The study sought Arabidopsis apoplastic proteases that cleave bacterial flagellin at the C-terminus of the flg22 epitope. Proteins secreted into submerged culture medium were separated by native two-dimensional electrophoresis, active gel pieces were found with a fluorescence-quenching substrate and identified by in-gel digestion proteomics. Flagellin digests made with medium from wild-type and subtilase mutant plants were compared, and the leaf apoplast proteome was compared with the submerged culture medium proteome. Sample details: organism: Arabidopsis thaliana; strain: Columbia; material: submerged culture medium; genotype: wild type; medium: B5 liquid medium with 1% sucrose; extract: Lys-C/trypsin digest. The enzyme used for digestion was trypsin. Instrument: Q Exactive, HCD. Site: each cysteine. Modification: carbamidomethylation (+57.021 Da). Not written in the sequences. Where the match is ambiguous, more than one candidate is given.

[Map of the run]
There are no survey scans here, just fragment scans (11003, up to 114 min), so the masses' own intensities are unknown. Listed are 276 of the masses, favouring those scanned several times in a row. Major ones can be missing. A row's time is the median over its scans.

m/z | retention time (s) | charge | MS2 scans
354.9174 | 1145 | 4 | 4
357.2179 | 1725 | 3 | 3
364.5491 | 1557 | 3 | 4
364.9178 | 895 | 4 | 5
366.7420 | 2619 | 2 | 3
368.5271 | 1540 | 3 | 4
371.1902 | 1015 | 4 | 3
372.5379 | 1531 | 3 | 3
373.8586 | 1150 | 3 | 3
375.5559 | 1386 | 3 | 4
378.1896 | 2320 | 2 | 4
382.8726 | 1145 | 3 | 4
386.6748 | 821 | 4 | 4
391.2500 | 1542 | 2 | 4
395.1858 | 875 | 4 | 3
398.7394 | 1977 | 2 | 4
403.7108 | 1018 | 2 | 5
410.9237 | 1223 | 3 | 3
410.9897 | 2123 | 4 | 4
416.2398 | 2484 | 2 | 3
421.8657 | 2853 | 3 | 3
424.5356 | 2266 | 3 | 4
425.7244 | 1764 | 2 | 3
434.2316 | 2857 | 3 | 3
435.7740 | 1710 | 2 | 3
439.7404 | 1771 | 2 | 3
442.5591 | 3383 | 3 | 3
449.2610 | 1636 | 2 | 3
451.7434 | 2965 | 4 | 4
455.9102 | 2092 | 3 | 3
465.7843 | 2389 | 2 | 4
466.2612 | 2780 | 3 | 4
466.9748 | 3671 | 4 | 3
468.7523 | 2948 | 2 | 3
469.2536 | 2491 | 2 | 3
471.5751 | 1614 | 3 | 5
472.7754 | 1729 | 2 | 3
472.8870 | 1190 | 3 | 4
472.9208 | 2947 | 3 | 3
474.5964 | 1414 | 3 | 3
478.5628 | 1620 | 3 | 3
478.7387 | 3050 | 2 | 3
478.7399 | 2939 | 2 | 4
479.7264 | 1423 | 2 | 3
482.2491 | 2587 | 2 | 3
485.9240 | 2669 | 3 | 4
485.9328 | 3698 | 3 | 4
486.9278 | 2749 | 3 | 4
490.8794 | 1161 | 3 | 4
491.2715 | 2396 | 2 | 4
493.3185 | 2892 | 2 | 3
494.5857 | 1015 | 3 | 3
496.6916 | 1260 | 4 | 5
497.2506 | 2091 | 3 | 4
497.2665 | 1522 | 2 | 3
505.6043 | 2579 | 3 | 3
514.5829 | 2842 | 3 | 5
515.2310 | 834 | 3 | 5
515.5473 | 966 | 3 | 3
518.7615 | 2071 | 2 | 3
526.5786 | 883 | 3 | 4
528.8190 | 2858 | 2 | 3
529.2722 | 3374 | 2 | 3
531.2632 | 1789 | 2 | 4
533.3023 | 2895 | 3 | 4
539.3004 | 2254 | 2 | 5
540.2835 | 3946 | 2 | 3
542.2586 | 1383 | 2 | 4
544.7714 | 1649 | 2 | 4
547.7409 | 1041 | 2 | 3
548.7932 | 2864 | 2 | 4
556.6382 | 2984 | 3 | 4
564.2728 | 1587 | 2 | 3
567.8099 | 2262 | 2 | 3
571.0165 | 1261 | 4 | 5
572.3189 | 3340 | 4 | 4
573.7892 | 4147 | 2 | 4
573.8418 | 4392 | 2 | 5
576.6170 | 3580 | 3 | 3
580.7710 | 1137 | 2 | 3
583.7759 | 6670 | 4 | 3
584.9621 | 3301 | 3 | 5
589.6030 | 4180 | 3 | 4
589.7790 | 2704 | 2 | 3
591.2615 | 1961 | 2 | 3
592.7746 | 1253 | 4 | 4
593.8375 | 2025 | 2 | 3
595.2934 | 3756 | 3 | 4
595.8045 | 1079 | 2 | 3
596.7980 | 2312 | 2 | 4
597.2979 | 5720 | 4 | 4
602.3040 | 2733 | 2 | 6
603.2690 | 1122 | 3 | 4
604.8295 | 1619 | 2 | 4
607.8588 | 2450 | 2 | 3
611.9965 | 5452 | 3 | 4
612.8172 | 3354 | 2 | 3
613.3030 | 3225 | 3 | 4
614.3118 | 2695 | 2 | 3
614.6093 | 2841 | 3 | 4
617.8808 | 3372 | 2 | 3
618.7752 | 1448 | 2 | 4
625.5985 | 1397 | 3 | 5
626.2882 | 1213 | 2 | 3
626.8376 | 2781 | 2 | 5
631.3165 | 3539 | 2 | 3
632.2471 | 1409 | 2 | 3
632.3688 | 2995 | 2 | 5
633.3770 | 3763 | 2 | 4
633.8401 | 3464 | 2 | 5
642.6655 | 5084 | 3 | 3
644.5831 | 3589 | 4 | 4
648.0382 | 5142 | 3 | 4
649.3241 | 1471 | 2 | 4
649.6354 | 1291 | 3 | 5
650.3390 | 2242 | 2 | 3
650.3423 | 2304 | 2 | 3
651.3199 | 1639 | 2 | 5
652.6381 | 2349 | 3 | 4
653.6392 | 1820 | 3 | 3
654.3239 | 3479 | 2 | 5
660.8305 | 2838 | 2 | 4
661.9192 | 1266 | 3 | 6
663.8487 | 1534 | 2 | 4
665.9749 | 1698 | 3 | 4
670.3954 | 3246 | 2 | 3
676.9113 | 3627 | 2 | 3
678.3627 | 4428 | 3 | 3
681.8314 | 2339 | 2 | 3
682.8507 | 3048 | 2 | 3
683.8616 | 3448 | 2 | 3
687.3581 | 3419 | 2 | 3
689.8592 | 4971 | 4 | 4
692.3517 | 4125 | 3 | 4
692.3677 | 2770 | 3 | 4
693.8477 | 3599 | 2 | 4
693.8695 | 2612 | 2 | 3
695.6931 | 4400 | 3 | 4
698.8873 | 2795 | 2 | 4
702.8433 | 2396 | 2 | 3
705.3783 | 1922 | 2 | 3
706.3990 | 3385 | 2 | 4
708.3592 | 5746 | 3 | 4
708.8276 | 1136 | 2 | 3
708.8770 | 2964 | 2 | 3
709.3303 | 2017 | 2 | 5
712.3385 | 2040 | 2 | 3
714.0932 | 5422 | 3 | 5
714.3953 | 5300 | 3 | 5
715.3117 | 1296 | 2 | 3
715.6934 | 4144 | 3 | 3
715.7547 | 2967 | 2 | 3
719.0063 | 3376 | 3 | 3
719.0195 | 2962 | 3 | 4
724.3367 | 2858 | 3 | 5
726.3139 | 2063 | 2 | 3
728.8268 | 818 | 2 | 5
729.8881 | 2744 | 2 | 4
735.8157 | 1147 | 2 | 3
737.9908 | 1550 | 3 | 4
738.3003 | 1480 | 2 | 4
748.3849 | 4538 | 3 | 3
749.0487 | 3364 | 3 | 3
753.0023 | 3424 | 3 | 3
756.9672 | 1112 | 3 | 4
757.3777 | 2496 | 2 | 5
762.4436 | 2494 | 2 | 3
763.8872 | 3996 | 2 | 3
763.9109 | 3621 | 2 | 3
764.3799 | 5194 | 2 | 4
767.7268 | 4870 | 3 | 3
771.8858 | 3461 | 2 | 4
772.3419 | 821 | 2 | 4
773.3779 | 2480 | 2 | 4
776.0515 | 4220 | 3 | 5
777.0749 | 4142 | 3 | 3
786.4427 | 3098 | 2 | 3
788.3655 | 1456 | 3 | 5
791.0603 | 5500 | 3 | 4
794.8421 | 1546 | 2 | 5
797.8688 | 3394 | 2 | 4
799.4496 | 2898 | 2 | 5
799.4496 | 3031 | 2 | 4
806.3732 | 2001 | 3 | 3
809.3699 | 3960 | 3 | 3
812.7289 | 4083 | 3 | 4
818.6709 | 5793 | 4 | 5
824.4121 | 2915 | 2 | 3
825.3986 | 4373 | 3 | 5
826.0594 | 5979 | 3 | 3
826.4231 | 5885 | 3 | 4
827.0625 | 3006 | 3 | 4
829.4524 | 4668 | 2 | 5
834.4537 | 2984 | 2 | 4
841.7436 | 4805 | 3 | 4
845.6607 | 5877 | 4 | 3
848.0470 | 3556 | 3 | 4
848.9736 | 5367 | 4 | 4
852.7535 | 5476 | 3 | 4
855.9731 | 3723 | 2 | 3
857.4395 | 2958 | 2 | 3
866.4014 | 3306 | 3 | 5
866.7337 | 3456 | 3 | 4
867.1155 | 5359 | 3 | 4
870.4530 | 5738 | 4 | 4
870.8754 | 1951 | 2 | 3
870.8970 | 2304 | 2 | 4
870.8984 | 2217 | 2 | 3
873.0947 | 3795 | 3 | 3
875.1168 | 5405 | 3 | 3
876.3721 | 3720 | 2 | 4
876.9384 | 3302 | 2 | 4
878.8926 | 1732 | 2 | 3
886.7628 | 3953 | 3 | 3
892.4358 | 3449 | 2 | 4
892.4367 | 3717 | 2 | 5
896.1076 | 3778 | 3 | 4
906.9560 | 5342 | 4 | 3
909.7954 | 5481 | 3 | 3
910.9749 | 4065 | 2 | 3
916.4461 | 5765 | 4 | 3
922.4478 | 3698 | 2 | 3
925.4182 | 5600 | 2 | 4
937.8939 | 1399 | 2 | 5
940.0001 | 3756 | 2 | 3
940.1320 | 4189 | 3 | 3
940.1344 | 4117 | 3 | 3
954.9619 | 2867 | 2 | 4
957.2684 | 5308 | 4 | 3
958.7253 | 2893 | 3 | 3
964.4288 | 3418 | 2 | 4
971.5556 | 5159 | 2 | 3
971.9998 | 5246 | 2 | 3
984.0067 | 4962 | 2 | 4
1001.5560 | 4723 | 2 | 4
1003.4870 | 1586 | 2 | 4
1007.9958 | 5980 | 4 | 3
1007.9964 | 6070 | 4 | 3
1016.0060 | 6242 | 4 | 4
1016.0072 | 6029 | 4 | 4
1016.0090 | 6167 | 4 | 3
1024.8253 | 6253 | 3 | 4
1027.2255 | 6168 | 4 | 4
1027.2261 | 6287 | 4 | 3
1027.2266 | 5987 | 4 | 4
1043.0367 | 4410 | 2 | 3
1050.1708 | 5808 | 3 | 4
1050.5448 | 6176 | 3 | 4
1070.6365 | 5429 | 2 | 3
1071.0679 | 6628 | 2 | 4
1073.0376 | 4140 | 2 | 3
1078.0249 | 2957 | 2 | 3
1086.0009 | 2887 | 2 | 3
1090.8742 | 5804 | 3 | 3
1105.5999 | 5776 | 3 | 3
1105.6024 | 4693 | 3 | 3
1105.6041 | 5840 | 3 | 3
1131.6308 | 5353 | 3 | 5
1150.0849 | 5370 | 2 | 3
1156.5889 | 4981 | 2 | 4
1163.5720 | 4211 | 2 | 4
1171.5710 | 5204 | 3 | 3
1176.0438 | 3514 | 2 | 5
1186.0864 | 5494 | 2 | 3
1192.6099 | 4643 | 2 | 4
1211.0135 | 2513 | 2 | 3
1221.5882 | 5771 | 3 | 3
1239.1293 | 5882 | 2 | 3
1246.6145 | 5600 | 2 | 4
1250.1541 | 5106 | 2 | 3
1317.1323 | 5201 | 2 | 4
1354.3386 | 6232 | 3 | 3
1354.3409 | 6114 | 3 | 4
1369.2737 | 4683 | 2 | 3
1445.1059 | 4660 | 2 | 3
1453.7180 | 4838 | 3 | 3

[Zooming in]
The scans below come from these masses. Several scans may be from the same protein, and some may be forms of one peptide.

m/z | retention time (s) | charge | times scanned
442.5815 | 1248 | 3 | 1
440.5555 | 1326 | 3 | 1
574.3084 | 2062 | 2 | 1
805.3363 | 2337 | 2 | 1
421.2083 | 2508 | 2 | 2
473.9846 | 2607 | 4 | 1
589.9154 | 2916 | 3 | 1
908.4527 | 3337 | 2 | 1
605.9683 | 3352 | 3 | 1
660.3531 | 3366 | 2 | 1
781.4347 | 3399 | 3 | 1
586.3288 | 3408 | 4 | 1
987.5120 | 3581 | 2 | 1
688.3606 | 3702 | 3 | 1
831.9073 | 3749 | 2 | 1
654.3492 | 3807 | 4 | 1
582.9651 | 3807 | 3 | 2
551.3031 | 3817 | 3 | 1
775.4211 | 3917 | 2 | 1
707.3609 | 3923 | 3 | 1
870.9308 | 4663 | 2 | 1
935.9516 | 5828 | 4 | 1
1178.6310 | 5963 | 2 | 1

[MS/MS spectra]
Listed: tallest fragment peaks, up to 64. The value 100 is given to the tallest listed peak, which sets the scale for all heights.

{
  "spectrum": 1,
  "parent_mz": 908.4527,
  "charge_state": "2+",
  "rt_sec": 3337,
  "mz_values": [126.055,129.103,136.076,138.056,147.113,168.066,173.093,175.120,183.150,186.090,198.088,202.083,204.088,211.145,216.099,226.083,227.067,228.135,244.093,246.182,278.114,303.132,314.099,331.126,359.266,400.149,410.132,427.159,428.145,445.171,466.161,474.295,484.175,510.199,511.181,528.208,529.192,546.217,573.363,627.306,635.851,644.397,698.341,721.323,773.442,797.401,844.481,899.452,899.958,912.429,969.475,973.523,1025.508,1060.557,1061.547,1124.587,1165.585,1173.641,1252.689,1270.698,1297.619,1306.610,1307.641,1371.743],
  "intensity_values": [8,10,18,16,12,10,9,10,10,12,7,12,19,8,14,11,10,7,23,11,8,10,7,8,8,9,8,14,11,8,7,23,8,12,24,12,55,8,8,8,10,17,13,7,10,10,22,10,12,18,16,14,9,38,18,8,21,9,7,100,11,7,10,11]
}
Interpreted peaks: y1 +K 147.113 | y2 +V 246.182 | y3 +L 359.266 | y4 +D 474.295 | y5 +V 573.363 | y6 +A 644.397 | y7 +E 773.442 | y8 +A 844.481 | y9 +E 973.523 | y10 +S 1060.557 | y11 +L 1173.641 | y12 +P 1270.698 | y12(2+) 635.851 | y13 +T 1371.743 | b2 +QD 244.093 | b3 +S 331.126 | b4 +N 445.171 | b5 +T 546.217 | y1-18 129.103 | y12-18 1252.689 | b2-18 226.083 | b2-17 227.067 | b3-17 314.099 | b4-18 427.159 | b4-17 428.145 | b5-18 528.208 | b5-17 529.192 | a2 216.099 | a3 303.132 | parent-18(2+) 899.452 | PL-28 internal 183.150 | SN internal 202.083 | PL internal 211.145 | PLSEAE internal 627.306 | parent-18(2+) M+1 899.958
Ranking:
  QDSNTPLSEAEAVDLVK (confidence 0.99)

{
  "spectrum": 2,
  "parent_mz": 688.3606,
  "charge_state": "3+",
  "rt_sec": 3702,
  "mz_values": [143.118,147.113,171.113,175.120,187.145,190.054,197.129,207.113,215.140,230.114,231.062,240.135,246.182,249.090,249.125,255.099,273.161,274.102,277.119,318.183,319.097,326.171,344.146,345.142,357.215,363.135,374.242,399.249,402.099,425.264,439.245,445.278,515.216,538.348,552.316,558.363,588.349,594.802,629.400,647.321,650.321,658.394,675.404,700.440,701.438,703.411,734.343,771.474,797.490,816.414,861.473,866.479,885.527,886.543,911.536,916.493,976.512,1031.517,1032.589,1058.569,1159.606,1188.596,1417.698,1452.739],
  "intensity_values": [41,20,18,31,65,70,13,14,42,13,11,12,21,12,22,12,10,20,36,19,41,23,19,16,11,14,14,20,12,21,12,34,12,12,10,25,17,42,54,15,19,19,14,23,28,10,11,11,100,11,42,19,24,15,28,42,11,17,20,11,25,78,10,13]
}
Interpreted peaks: y1 +K 147.113 | y2 +V 246.182 | y3 +Q 374.242 | y4 +A 445.278 | y5 +L 558.363 | y6 +A 629.400 | y7 +A 700.440 | y8 +P 797.490 | y8(2+) 399.249 | y9 +N 911.536 | y10 +M[Oxidation] 1058.569 | b2 +GL 171.113 | b3 +F 318.183 | y3-17 357.215 | a2 143.118 | PAA internal 240.135 | SDA internal 274.102 | SDAA internal 345.142 | TM[Oxidation]N internal 363.135 | PAALAQ internal 552.316
Ranking:
  GLFESDAALTM[Oxidation]NPAALAQVK (confidence 0.90)

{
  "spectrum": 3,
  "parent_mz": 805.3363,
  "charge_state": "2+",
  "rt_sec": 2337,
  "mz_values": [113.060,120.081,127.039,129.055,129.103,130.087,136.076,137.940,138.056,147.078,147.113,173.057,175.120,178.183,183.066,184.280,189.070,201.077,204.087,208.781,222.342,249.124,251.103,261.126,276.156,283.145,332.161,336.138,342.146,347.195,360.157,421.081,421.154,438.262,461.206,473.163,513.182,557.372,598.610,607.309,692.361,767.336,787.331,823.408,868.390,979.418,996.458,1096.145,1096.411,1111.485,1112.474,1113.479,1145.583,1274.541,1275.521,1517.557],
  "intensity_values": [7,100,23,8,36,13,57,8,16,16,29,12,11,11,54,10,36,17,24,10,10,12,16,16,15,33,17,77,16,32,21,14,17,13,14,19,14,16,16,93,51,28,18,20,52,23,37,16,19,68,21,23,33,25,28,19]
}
Interpreted peaks: y1 +K 147.113 | y2 +E 276.156 | y3 +A 347.195 | y5 +PY 607.309 | y6 +C 767.336 | y7 +T 868.390 | y8 +Q 996.458 | y9 +D 1111.485 | y10 +Y 1274.541 | b2 +MG 189.070 | b3 +F 336.138 | y1-18 129.103 | y1-17 130.087 | y8-17 979.418 | PY internal 261.126 | PYA internal 332.161 | CPY internal 421.154 | PYAE internal 461.206 | Imm-F 120.081 | Imm-Y 136.076
Ranking:
  MGFYDQTCPYAEK (confidence 0.99)

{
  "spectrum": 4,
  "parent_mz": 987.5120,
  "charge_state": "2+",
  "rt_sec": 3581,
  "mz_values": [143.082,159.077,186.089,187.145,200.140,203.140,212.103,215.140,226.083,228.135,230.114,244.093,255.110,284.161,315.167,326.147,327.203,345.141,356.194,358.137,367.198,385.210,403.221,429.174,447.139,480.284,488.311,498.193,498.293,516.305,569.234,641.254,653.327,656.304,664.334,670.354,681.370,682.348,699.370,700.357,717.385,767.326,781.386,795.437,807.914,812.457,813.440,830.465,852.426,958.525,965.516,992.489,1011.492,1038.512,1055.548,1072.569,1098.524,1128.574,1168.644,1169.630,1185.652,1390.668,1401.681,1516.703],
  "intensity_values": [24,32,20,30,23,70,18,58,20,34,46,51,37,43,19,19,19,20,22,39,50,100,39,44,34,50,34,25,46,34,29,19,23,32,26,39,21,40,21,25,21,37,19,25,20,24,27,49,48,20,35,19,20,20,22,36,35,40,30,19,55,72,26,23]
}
Interpreted peaks: nothing assigned
Ranking: unassigned

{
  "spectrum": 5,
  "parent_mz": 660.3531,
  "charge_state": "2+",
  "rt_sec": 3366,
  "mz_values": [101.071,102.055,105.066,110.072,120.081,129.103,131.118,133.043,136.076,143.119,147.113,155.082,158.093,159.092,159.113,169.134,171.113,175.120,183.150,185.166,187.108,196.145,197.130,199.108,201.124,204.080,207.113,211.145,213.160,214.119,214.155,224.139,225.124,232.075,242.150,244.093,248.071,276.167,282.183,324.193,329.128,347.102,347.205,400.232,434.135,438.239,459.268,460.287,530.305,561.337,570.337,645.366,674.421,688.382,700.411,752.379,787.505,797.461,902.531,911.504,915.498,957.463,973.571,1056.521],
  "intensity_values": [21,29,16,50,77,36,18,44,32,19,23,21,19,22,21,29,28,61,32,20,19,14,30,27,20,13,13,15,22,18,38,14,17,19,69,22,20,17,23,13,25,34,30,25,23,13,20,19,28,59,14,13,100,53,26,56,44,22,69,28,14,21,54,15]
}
Interpreted peaks: y1 +R 175.120 | y2 +T 276.167 | y3 +A 347.205 | y4 +L 460.287 | y5 +T 561.337 | y6 +I 674.421 | y7 +I 787.505 | y8 +D 902.531 | y9 +A 973.571 | b2 +VS 187.108 | y1-17 158.093 | b3-18 329.128 | a2 159.113 | CAD internal 347.102 | SCAD internal 434.135 | Imm-C(cam) 133.043
Ranking:
  VSCADIITLATR (confidence 0.85)
  VSCADILTLATR (confidence 0.10)
Mass alone cannot separate the I and L versions.

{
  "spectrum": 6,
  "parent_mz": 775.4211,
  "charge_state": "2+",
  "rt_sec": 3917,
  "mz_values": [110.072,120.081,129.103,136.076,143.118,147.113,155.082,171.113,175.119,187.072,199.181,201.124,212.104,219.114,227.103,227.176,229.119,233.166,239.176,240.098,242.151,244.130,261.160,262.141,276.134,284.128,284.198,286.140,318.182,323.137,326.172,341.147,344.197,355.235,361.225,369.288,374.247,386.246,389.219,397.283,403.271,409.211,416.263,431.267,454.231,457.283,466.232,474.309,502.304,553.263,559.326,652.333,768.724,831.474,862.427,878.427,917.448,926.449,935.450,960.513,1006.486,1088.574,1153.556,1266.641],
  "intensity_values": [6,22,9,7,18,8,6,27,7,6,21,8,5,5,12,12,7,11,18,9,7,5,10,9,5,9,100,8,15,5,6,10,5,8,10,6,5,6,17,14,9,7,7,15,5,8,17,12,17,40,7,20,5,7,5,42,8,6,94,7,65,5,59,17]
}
Interpreted peaks: y1 +K 147.113 | y2 +D 262.141 | y3 +F 409.211 | y4 +G 466.232 | y5 +S 553.263 | y6 +V 652.333 | y8 +PE 878.427 | y9 +G 935.450 | y10 +A 1006.486 | y11 +F 1153.556 | y12 +I 1266.641 | b2 +GI 171.113 | b3 +I 284.198 | b4 +I 397.283 | y1-18 129.103 | y2-18 244.130 | y9-18 917.448 | a2 143.118 | a4 369.288 | GP internal 155.082 | II-28 internal 199.181 | EV-28 internal 201.124 | FA internal 219.114 | PE internal 227.103 | II internal 227.176 | EV internal 229.119 | IF-28 internal 233.166 | IF internal 261.160 | FAG internal 276.134 | GPE internal 284.128 | PEV internal 326.172 | IIF internal 374.247 | IFAG internal 389.219 | Imm-F 120.081
Ranking:
  GIIIFAGPEVSGFDK (confidence 0.90)

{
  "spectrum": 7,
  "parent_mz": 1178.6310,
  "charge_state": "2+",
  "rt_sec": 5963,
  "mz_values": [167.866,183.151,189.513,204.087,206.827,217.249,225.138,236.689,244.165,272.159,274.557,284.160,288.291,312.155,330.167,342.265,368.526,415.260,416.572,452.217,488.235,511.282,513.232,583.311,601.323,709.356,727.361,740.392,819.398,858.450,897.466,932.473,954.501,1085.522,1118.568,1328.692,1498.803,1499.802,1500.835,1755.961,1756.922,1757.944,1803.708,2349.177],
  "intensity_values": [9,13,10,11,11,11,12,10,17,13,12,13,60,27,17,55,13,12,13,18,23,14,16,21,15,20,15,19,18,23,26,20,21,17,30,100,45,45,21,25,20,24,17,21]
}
Interpreted peaks: y2 +PK 244.165 | y7 819.398 | y8 +L 932.473 | y9 +W 1118.568 | y11 +PI 1328.692 | y13 +GL 1498.803 | y16 +GSL 1755.961 | b3 +SAL 272.159 | b5 +DT 488.235 | b6 +L 601.323 | b9 +GSL 858.450 | b6-18 583.311 | b8-18 727.361 | b10-18 897.466 | LDT-18 internal 312.155 | LDT internal 330.167 | y13 M+1 1499.802
Ranking:
  SALDTLGSLGLPIWLTEVDMPK (confidence 0.90)

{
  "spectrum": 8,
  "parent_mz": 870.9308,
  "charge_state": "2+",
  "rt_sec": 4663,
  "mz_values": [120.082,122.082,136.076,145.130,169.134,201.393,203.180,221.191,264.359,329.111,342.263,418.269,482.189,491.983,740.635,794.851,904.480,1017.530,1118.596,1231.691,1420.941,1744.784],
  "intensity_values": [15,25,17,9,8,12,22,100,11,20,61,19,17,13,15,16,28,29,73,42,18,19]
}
Interpreted peaks: y4 418.269 | y8 904.480 | y9 +I 1017.530 | y10 +T 1118.596 | y11 +I 1231.691 | b4-18 329.111 | Imm-Y 136.076
Ranking:
  DSSGYITIDELESALK (confidence 0.90)

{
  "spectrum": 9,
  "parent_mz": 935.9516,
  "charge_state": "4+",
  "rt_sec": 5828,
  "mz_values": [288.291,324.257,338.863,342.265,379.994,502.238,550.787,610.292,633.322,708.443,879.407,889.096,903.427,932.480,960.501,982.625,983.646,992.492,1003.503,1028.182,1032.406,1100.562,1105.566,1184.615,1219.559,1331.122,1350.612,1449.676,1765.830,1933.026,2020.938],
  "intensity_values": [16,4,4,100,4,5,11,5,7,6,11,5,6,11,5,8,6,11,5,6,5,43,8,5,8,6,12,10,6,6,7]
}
Interpreted peaks: y5 633.322 | y8 +GEL 932.480 | y9 +A 1003.503 | y10 +P 1100.562 | y10(2+) 550.787 | b10 1219.559 | b10(2+) 610.292 | b11 +M 1350.612 | b12 +V 1449.676 | MEQL internal 502.238
Ranking:
  LAEQAERYEEMVQFMEQLVSGATPAGELTVEER (confidence 0.60)
  other (confidence 0.40)

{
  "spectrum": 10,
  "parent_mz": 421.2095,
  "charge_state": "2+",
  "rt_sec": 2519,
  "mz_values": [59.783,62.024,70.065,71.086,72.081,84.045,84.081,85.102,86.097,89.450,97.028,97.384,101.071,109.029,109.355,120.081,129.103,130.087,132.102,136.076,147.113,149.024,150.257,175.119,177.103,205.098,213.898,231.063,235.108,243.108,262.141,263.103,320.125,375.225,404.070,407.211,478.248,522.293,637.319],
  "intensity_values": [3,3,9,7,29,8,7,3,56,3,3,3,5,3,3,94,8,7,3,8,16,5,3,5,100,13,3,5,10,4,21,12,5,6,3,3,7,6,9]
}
Interpreted peaks: y1 +K 147.113 | y2 +D 262.141 | y3 +I 375.225 | y4 +F 522.293 | y5 +D 637.319 | b2 +GF 205.098 | b3 +D 320.125 | y1-18 129.103 | y1-17 130.087 | a2 177.103 | FD-28 internal 235.108 | FD internal 263.103 | Imm-K-17 84.081 | Imm-L/I 86.097 | Imm-F 120.081
Ranking:
  GFDFIDK (confidence 0.99)

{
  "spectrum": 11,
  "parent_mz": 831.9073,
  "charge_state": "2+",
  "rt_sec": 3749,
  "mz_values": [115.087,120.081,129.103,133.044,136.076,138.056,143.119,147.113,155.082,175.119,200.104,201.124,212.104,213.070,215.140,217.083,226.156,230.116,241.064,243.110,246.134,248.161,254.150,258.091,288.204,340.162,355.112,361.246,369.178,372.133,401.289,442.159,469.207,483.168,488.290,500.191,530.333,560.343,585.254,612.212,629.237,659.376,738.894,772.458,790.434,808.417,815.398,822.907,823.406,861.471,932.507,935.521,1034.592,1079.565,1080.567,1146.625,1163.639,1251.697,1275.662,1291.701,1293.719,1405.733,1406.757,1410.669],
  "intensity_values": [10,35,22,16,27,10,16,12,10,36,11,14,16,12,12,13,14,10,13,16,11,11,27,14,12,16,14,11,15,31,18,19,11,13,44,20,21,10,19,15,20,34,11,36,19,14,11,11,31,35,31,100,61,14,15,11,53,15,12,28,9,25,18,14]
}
Interpreted peaks: y1 +R 175.119 | y2 +L 288.204 | y3 +I 401.289 | y4 +E 530.333 | y5 +E 659.376 | y6 +I 772.458 | y7 +Y 935.521 | y8 +V 1034.592 | y9 +E 1163.639 | y10 +Q 1291.701 | y11 +N 1405.733 | b2 +CP 258.091 | b3 +N 372.133 | b4 +Q 500.191 | b5 +E 629.237 | b3-17 355.112 | b4-17 483.168 | b5-17 612.212 | a1 133.044 | parent-18(2+) 822.907 | parent-17(2+) 823.406 | PN internal 212.104 | NQ internal 243.110 | PNQ internal 340.162 | PNQE internal 469.207 | Imm-Y 136.076
Ranking:
  CPNQEVYIEEILR (confidence 0.90)

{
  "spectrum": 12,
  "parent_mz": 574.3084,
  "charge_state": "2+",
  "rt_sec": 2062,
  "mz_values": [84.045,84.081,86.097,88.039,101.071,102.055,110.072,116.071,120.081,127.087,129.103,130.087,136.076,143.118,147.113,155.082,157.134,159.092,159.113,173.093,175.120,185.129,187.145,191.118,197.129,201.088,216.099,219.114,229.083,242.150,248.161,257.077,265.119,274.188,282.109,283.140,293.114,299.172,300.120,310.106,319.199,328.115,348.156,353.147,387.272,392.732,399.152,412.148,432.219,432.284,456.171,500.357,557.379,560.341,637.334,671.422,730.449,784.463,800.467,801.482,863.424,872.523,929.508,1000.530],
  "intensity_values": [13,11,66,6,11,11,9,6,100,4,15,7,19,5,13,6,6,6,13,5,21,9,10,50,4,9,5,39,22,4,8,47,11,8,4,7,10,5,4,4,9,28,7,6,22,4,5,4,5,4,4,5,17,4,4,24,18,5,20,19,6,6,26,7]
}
Interpreted peaks: y1 +R 175.120 | y2 +V 274.188 | y3 +L 387.272 | y4 +I 500.357 | y5 +G 557.379 | y6 +N 671.422 | y7 +E 800.467 | y8 +E 929.508 | b2 +FA 219.114 | b3 +E 348.156 | a2 191.118 | AE-28 internal 173.093 | AE internal 201.088 | Imm-E-18 84.045 | Imm-L/I 86.097 | Imm-E 102.055 | Imm-F 120.081
Ranking:
  FAEENGILVR (confidence 0.99)

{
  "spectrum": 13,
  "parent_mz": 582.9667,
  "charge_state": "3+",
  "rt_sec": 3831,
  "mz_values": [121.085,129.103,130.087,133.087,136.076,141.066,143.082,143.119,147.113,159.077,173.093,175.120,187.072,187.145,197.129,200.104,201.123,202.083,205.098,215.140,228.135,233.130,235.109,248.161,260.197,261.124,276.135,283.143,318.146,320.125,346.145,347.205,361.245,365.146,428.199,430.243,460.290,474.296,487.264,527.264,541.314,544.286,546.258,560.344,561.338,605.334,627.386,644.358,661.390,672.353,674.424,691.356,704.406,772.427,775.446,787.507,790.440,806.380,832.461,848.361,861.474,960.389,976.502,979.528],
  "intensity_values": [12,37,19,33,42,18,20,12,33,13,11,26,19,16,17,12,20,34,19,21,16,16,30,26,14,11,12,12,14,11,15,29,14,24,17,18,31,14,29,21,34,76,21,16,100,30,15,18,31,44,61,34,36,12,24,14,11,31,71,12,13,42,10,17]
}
Against scan 5, the neutral mass is about 427.19 Da heavier. Shared peaks include that scan's y1, y3, y4, y5, y6 and y7.
Interpreted peaks: y1 +R 175.120 | y3 +AT 347.205 | y4 +L 460.290 | y5 +T 561.338 | y6 +I 674.424 | y7 +I 787.507 | b4 428.199 | b5 +V 527.264 | b9 960.389
Ranking:
  CPGIVSCADIITLATR (confidence 0.99)

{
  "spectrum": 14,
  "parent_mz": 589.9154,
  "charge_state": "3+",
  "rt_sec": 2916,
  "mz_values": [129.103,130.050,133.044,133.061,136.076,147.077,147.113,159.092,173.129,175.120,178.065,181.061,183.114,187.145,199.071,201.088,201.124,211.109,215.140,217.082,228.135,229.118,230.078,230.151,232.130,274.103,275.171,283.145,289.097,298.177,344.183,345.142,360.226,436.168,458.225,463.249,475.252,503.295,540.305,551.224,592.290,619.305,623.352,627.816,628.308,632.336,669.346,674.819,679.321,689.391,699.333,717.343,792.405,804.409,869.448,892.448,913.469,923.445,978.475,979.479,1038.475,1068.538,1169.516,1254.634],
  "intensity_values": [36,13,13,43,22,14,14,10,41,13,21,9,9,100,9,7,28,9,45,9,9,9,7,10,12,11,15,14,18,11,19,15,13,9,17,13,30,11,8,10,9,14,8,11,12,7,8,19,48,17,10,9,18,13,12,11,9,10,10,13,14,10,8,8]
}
Interpreted peaks: y1 +K 147.113 | y3 +CR 463.249 | y3(2+) 232.130 | y4 +E 592.290 | y5 +S 679.321 | y6 +L 792.405 | y7 +M 923.445 | y8 +D 1038.475 | y9 +M 1169.516 | b2 +CQ 289.097 | b3 +F 436.168 | y1-18 129.103 | a1 133.044 | Imm-Y 136.076
Ranking:
  CQFYMDMLSECRK (confidence 0.99)

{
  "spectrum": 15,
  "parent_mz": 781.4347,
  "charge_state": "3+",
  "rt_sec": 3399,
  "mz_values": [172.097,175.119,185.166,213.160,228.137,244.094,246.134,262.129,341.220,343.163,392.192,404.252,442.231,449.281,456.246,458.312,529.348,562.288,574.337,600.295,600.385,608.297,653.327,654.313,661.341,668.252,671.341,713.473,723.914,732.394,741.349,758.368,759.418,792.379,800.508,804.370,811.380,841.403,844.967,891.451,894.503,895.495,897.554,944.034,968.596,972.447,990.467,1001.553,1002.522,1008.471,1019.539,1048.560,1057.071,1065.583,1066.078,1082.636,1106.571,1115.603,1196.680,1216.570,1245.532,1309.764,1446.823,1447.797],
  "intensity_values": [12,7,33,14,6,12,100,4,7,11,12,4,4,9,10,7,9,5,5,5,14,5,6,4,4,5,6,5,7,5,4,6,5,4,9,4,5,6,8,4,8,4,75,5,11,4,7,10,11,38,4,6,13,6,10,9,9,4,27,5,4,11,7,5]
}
Interpreted peaks: y1 +R 175.119 | y4 +GLI 458.312 | y5 +A 529.348 | y6 +A 600.385 | y7 +L 713.473 | y8 +S 800.508 | y9 +P 897.554 | y9(2+) 449.281 | y10 +A 968.596 | y11 +N 1082.636 | y12 +N 1196.680 | y13 +I 1309.764 | y14 +H 1446.823 | y14(2+) 723.914 | y16(2+) +NQ 844.967 | y17(2+) +V 894.503 | y18(2+) +V 944.034 | y19(2+) +D 1001.553 | y20(2+) +Q 1065.583 | b2 +IV 213.160 | b3 +Q 341.220 | b4 +D 456.246 | y20-17(2+) 1057.071 | b20-17(2+) 1019.539 | a2 185.166 | VQ internal 228.137 | QD internal 244.094 | VQD internal 343.163 | VQDV internal 442.231 | y20(2+) M+1 1066.078
Ranking:
  IVQDVVNQHINNAPSLAAGLIR (confidence 0.99)

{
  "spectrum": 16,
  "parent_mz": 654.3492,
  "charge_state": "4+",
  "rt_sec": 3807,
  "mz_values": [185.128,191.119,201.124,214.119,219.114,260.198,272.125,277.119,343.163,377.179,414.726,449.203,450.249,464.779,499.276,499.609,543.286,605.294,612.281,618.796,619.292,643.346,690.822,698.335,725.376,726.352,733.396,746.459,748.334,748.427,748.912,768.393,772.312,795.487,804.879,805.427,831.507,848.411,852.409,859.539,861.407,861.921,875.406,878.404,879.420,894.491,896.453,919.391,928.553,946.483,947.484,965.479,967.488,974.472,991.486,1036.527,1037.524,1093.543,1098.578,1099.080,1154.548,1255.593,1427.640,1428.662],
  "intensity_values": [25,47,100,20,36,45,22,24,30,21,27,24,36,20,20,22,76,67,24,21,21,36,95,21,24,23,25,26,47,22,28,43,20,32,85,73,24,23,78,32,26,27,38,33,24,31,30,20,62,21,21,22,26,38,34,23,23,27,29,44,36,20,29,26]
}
Interpreted peaks: y2 +LK 260.198 | y6 746.459 | y7 +L 859.539 | y19(2+) 1098.578 | y21(3+) +FA 805.427 | b2 +TV 201.124 | y19(2+) M+1 1099.080
Ranking:
  TVFASATERDIYTGDKLEIMILK (confidence 0.60)
  other (confidence 0.40)

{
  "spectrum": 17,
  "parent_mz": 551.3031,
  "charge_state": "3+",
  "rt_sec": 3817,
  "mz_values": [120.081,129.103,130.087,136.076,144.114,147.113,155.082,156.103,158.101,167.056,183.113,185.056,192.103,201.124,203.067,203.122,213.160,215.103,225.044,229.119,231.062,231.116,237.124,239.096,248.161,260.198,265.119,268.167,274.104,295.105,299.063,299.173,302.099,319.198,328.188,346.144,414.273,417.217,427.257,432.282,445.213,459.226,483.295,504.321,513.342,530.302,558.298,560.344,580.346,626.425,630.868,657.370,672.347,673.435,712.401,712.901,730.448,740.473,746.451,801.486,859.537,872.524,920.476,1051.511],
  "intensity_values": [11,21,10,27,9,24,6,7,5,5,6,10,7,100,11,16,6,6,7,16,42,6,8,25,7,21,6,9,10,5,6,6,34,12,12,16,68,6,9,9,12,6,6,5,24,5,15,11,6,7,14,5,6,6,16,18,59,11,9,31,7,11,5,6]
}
Interpreted peaks: y1 +K 147.113 | y2 +L 260.198 | y4 +MI 504.321 | y6 +EI 746.451 | y7 +L 859.537 | y10(2+) +GDK 580.346 | y11(2+) +T 630.868 | y12(2+) +Y 712.401 | b2 +DI 229.119 | y1-18 129.103 | y1-17 130.087 | a2 201.124 | TGD internal 274.104 | Imm-Y 136.076 | y12(2+) M+1 712.901
Ranking:
  DIYTGDKLEIMILK (confidence 0.99)

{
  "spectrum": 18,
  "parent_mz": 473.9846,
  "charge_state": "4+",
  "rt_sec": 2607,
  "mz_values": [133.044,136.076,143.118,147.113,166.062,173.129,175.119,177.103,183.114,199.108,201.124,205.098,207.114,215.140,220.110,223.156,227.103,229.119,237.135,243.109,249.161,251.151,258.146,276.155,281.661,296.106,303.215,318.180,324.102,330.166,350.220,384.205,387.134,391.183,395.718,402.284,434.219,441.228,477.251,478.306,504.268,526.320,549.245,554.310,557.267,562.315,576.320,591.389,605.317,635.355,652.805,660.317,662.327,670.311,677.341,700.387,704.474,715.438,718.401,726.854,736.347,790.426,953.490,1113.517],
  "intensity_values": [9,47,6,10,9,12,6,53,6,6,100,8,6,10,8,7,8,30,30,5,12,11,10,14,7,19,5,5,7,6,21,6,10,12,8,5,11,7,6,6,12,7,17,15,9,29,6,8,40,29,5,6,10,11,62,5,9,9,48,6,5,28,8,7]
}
Interpreted peaks: y1 +K 147.113 | y2 +R 303.215 | y3 +V 402.284 | y4 +C 562.315 | y4(2+) 281.661 | y5 +D 677.341 | y6 +I 790.426 | y6(2+) 395.718 | y7 +Y 953.490 | y7(2+) 477.251 | y8 +C 1113.517 | y8(2+) 557.267 | y10(2+) +PE 670.311 | y11(2+) +L 726.854 | b2 +GF 205.098 | b4 +VH 441.228 | b5 +L 554.310 | y5-17 660.317 | y5-18(2+) 330.166 | a2 177.103 | a5 526.320 | VHL internal 350.220 | FVH internal 384.205 | PEC internal 387.134 | Imm-C(cam) 133.044 | Imm-Y 136.076
Ranking:
  GFVHLPECYIDCVRK (confidence 0.99)
Probably mixed in: DLLTLDEK (2+), giving b2 229.119 | y2 276.155 | y3 391.183 | y4 504.268 | y5 605.317 | y6 718.401

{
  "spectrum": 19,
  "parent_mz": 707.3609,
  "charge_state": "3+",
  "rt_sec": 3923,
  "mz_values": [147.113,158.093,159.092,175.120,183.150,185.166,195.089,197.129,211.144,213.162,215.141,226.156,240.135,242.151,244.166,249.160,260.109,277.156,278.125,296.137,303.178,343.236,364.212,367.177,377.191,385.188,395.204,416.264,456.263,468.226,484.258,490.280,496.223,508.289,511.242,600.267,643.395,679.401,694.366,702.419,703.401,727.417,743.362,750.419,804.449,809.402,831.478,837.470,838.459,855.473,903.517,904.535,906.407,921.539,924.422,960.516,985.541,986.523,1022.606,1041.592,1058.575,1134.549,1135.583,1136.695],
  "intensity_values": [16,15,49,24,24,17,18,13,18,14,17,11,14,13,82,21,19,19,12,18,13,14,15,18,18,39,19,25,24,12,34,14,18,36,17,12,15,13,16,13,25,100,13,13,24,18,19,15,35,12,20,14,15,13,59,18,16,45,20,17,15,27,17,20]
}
Interpreted peaks: y1 +K 147.113 | y2 +P 244.166 | y3 +V 343.236 | y6 +PTW 727.417 | y6(2+) 364.212 | y7 +Q 855.473 | y8 +M 986.523 | b2 +GH 195.089 | b3 +T 296.137 | b4 +V 395.204 | b5 +L 508.289 | b6 +W 694.366 | b7 +D 809.402 | b8 +D 924.422 | b9(2+) +P 511.242 | b10 +L 1134.549 | y2-18 226.156 | y7-18 837.470 | y7-17 838.459 | b3-18 278.125 | b4-18 377.191 | b5-18 490.280 | b8-18 906.407 | PL-28 internal 183.150 | VL-28 internal 185.166 | VP internal 197.129 | PL internal 211.144 | VL internal 213.162 | MQ internal 260.109 | PTW-18 internal 367.177 | PTW internal 385.188 | PTWV internal 484.258 | Imm-W 159.092
Ranking:
  GHTVLWDDPLMQPTWVPK (confidence 0.99)

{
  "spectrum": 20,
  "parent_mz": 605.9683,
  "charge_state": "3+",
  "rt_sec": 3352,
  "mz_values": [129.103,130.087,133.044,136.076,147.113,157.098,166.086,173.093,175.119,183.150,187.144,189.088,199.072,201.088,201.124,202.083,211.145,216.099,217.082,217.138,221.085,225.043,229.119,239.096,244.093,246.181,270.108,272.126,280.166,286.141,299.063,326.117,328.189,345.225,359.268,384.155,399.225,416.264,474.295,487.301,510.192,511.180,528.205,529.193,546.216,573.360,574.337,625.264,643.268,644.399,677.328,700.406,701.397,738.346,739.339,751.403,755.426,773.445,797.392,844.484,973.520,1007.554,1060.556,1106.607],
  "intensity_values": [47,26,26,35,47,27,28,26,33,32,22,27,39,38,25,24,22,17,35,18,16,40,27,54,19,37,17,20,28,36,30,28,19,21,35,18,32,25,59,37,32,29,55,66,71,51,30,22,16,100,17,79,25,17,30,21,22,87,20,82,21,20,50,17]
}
The same neutral mass as scan 1, in a different charge state and at about the same time. The peaks in common include scan 1's y3, y4, y5, y6, y7, y8, y9 and y10.
Interpreted peaks: y1 +K 147.113 | y2 +V 246.181 | y3 +L 359.268 | y4 +D 474.295 | y5 +V 573.360 | y6 +A 644.399 | y7 +E 773.445 | y8 +A 844.484 | y9 +E 973.520 | y10 +S 1060.556 | b2 +QD 244.093 | b5 +SNT 546.216 | b6 +P 643.268 | y1-18 129.103 | y1-17 130.087 | y7-18 755.426 | b5-18 528.205 | b5-17 529.193 | b6-18 625.264 | b7-18 738.346 | a2 216.099 | EA-28 internal 173.093 | PL-28 internal 183.150 | SE-28 internal 189.088 | SE-18 internal 199.072 | EA internal 201.088 | LS internal 201.124 | SN internal 202.083 | PL internal 211.145 | SE internal 217.082 | DL internal 229.119 | AEA internal 272.126 | AVD internal 286.141 | VDL internal 328.189 | TPLS internal 399.225
Ranking:
  QDSNTPLSEAEAVDLVK (confidence 0.99)

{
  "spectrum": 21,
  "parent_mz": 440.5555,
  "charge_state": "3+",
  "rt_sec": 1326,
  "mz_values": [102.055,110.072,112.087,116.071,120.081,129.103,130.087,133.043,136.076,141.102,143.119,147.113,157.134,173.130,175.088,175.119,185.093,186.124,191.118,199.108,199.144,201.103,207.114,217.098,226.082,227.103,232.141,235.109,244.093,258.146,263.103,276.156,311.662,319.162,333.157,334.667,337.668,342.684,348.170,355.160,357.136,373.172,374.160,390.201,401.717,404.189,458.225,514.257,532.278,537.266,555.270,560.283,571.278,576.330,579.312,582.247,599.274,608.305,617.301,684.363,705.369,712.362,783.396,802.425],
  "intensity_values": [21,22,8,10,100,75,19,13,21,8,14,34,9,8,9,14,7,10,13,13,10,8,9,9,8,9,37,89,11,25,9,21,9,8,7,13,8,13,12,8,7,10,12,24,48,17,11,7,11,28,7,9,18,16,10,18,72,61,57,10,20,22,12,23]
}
Interpreted peaks: y1 +K 147.113 | y2 +E 276.156 | y3 +N 390.201 | y4 +F 537.266 | y5 +A 608.305 | b3 +CGR 374.160 | b6 +PAG 599.274 | b7 +I 712.362 | b8 +A 783.396 | y1-18 129.103 | y1-17 130.087 | y2-18 258.146 | y3-17 373.172 | b3-17 357.136 | b4-18(2+) 227.103 | b6-17 582.247 | b7-17(2+) 348.170 | a1 133.043 | a6 571.278 | a7 684.363 | AFN internal 333.157 | Imm-E 102.055 | Imm-R-17 112.087 | Imm-F 120.081
Ranking:
  CGRPAGIAFNEK (confidence 0.99)

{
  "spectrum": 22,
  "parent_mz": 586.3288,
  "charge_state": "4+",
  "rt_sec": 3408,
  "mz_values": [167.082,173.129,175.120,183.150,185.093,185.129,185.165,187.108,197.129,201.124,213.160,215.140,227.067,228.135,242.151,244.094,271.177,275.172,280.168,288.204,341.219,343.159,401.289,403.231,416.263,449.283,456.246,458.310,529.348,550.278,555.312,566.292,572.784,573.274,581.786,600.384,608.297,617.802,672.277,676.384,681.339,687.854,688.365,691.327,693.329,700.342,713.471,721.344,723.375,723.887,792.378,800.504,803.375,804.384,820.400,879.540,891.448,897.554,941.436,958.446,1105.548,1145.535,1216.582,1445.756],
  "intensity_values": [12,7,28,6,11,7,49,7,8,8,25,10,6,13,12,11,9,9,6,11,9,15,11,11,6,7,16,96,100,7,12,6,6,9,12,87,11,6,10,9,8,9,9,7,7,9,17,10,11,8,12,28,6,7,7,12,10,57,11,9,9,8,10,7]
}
The same neutral mass as scan 15, at another charge and at about the same time. Shared peaks include that scan's y1, y4, y5, y6, y7, y8, y9 and y9(2+).
Interpreted peaks: y1 +R 175.120 | y2 +I 288.204 | y3 +L 401.289 | y4 +G 458.310 | y5 +A 529.348 | y6 +A 600.384 | y7 +L 713.471 | y8 +S 800.504 | y9 +P 897.554 | y9(2+) 449.283 | b2 +IV 213.160 | b3 +Q 341.219 | b4 +D 456.246 | b5 +V 555.312 | b13 1445.756 | b13(2+) 723.375 | y2-17 271.177 | y9-18 879.540 | a2 185.165 | PS-18 internal 167.082 | SL-28 internal 173.129 | PS internal 185.093 | LA internal 185.129 | SL internal 201.124 | VQ internal 228.135 | AGL internal 242.151 | QD internal 244.094 | VQD internal 343.159
Ranking:
  IVQDVVNQHINNAPSLAAGLIR (confidence 0.99)

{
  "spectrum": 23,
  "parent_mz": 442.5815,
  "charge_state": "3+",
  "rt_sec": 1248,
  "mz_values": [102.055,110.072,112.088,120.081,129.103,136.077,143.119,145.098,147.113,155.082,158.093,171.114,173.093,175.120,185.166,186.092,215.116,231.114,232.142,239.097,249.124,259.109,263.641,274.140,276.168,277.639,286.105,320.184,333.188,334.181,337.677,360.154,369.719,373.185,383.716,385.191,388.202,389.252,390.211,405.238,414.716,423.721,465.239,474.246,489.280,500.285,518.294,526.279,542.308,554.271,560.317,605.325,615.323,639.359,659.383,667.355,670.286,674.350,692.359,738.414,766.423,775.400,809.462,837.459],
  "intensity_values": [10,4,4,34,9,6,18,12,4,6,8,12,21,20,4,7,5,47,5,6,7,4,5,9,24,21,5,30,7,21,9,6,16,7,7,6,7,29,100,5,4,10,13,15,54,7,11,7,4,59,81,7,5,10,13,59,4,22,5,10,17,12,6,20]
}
Interpreted peaks: y1 +R 175.120 | y2 +G 232.142 | y3 +T 333.188 | y4 +G 390.211 | y5 +V 489.280 | y6 +A 560.317 | y7 +V 659.383 | y10(3+) +GEI 320.184 | b5 554.271 | b5(2+) 277.639 | b6 +I 667.355 | b6(2+) 334.181 | b7 +V 766.423 | b7(2+) 383.716 | b8 +A 837.459 | y1-17 158.093 | y2-17 215.116 | y4-17 373.185 | y6-18 542.308 | a5 526.279 | a6 639.359 | a8 809.462 | VA-28 internal 143.119 | VA internal 171.114 | Imm-E 102.055 | Imm-R-17 112.088
Ranking:
  PNRGEIVAVGTGR (confidence 0.99)

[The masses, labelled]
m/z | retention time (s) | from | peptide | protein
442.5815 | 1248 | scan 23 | PNRGEIVAVGTGR | groES
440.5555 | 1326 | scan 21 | CGRPAGIAFNEK | SSL12
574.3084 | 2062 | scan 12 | FAEENGILVR | XYN5
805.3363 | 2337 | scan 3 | MGFYDQTCPYAEK | PER39
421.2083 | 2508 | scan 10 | GFDFIDK | PER39 (or a close relative)
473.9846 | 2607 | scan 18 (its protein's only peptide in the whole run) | GFVHLPECYIDCVRK | Plant thionin family protein (A8MSA5) (rests on one peptide)
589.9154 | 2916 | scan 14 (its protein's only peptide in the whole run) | CQFYMDMLSECRK | hypothetical protein (A0A178UEN0) (rests on one peptide)
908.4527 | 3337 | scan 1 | QDSNTPLSEAEAVDLVK | PBF1
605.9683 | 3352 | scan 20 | QDSNTPLSEAEAVDLVK | PBF1
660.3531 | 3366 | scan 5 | VSCADIITLATR | PER39 (or a close relative)
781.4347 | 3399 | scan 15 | IVQDVVNQHINNAPSLAAGLIR | PER39
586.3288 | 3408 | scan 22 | IVQDVVNQHINNAPSLAAGLIR | PER39
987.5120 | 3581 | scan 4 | unknown | -
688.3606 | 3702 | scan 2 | GLFESDAALTM[Oxidation]NPAALAQVK | PER39
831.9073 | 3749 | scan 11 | CPNQEVYIEEILR | XYN5
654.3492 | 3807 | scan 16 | TVFASATERDIYTGDKLEIMILK (uncertain) | PBF1, if the peptide is right
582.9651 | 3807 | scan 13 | CPGIVSCADIITLATR | PER39
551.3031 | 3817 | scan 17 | DIYTGDKLEIMILK | PBF1
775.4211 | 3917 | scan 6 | GIIIFAGPEVSGFDK | XYN5
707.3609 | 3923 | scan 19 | GHTVLWDDPLMQPTWVPK | XYN5
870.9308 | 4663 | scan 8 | DSSGYITIDELESALK | CPK9
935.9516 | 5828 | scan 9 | LAEQAERYEEMVQFMEQLVSGATPAGELTVEER (uncertain) | GRF8, if the peptide is right
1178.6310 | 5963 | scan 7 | SALDTLGSLGLPIWLTEVDMPK | XYN5 (or a close relative)

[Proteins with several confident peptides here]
- Scans 1, 17 and 20: 2 peptides of Proteasome subunit beta type-1 (PBF1, P42742, Arabidopsis thaliana). These scans cover residues 170-186 and 196-209 of its 223 residues. Scan 16 may belong here too.
- Scans 2, 3, 5, 10, 13, 15 and 22: 6 peptides of Peroxidase 39 (PER39, Q9SUT2, Arabidopsis thaliana). These scans cover residues 27-61, 99-105, 114-129 and 265-284 of its 326 residues. 2 of the peptides could also come from a close relative.
- Scans 6, 7, 11, 12 and 19: 5 peptides of Endo-1,4-beta-xylanase 5 (XYN5, A0A1P8B8F8, Arabidopsis thaliana). These scans cover residues 271-298, 423-457 and 467-481 of its 569 residues. 1 of the peptides could also come from a close relative.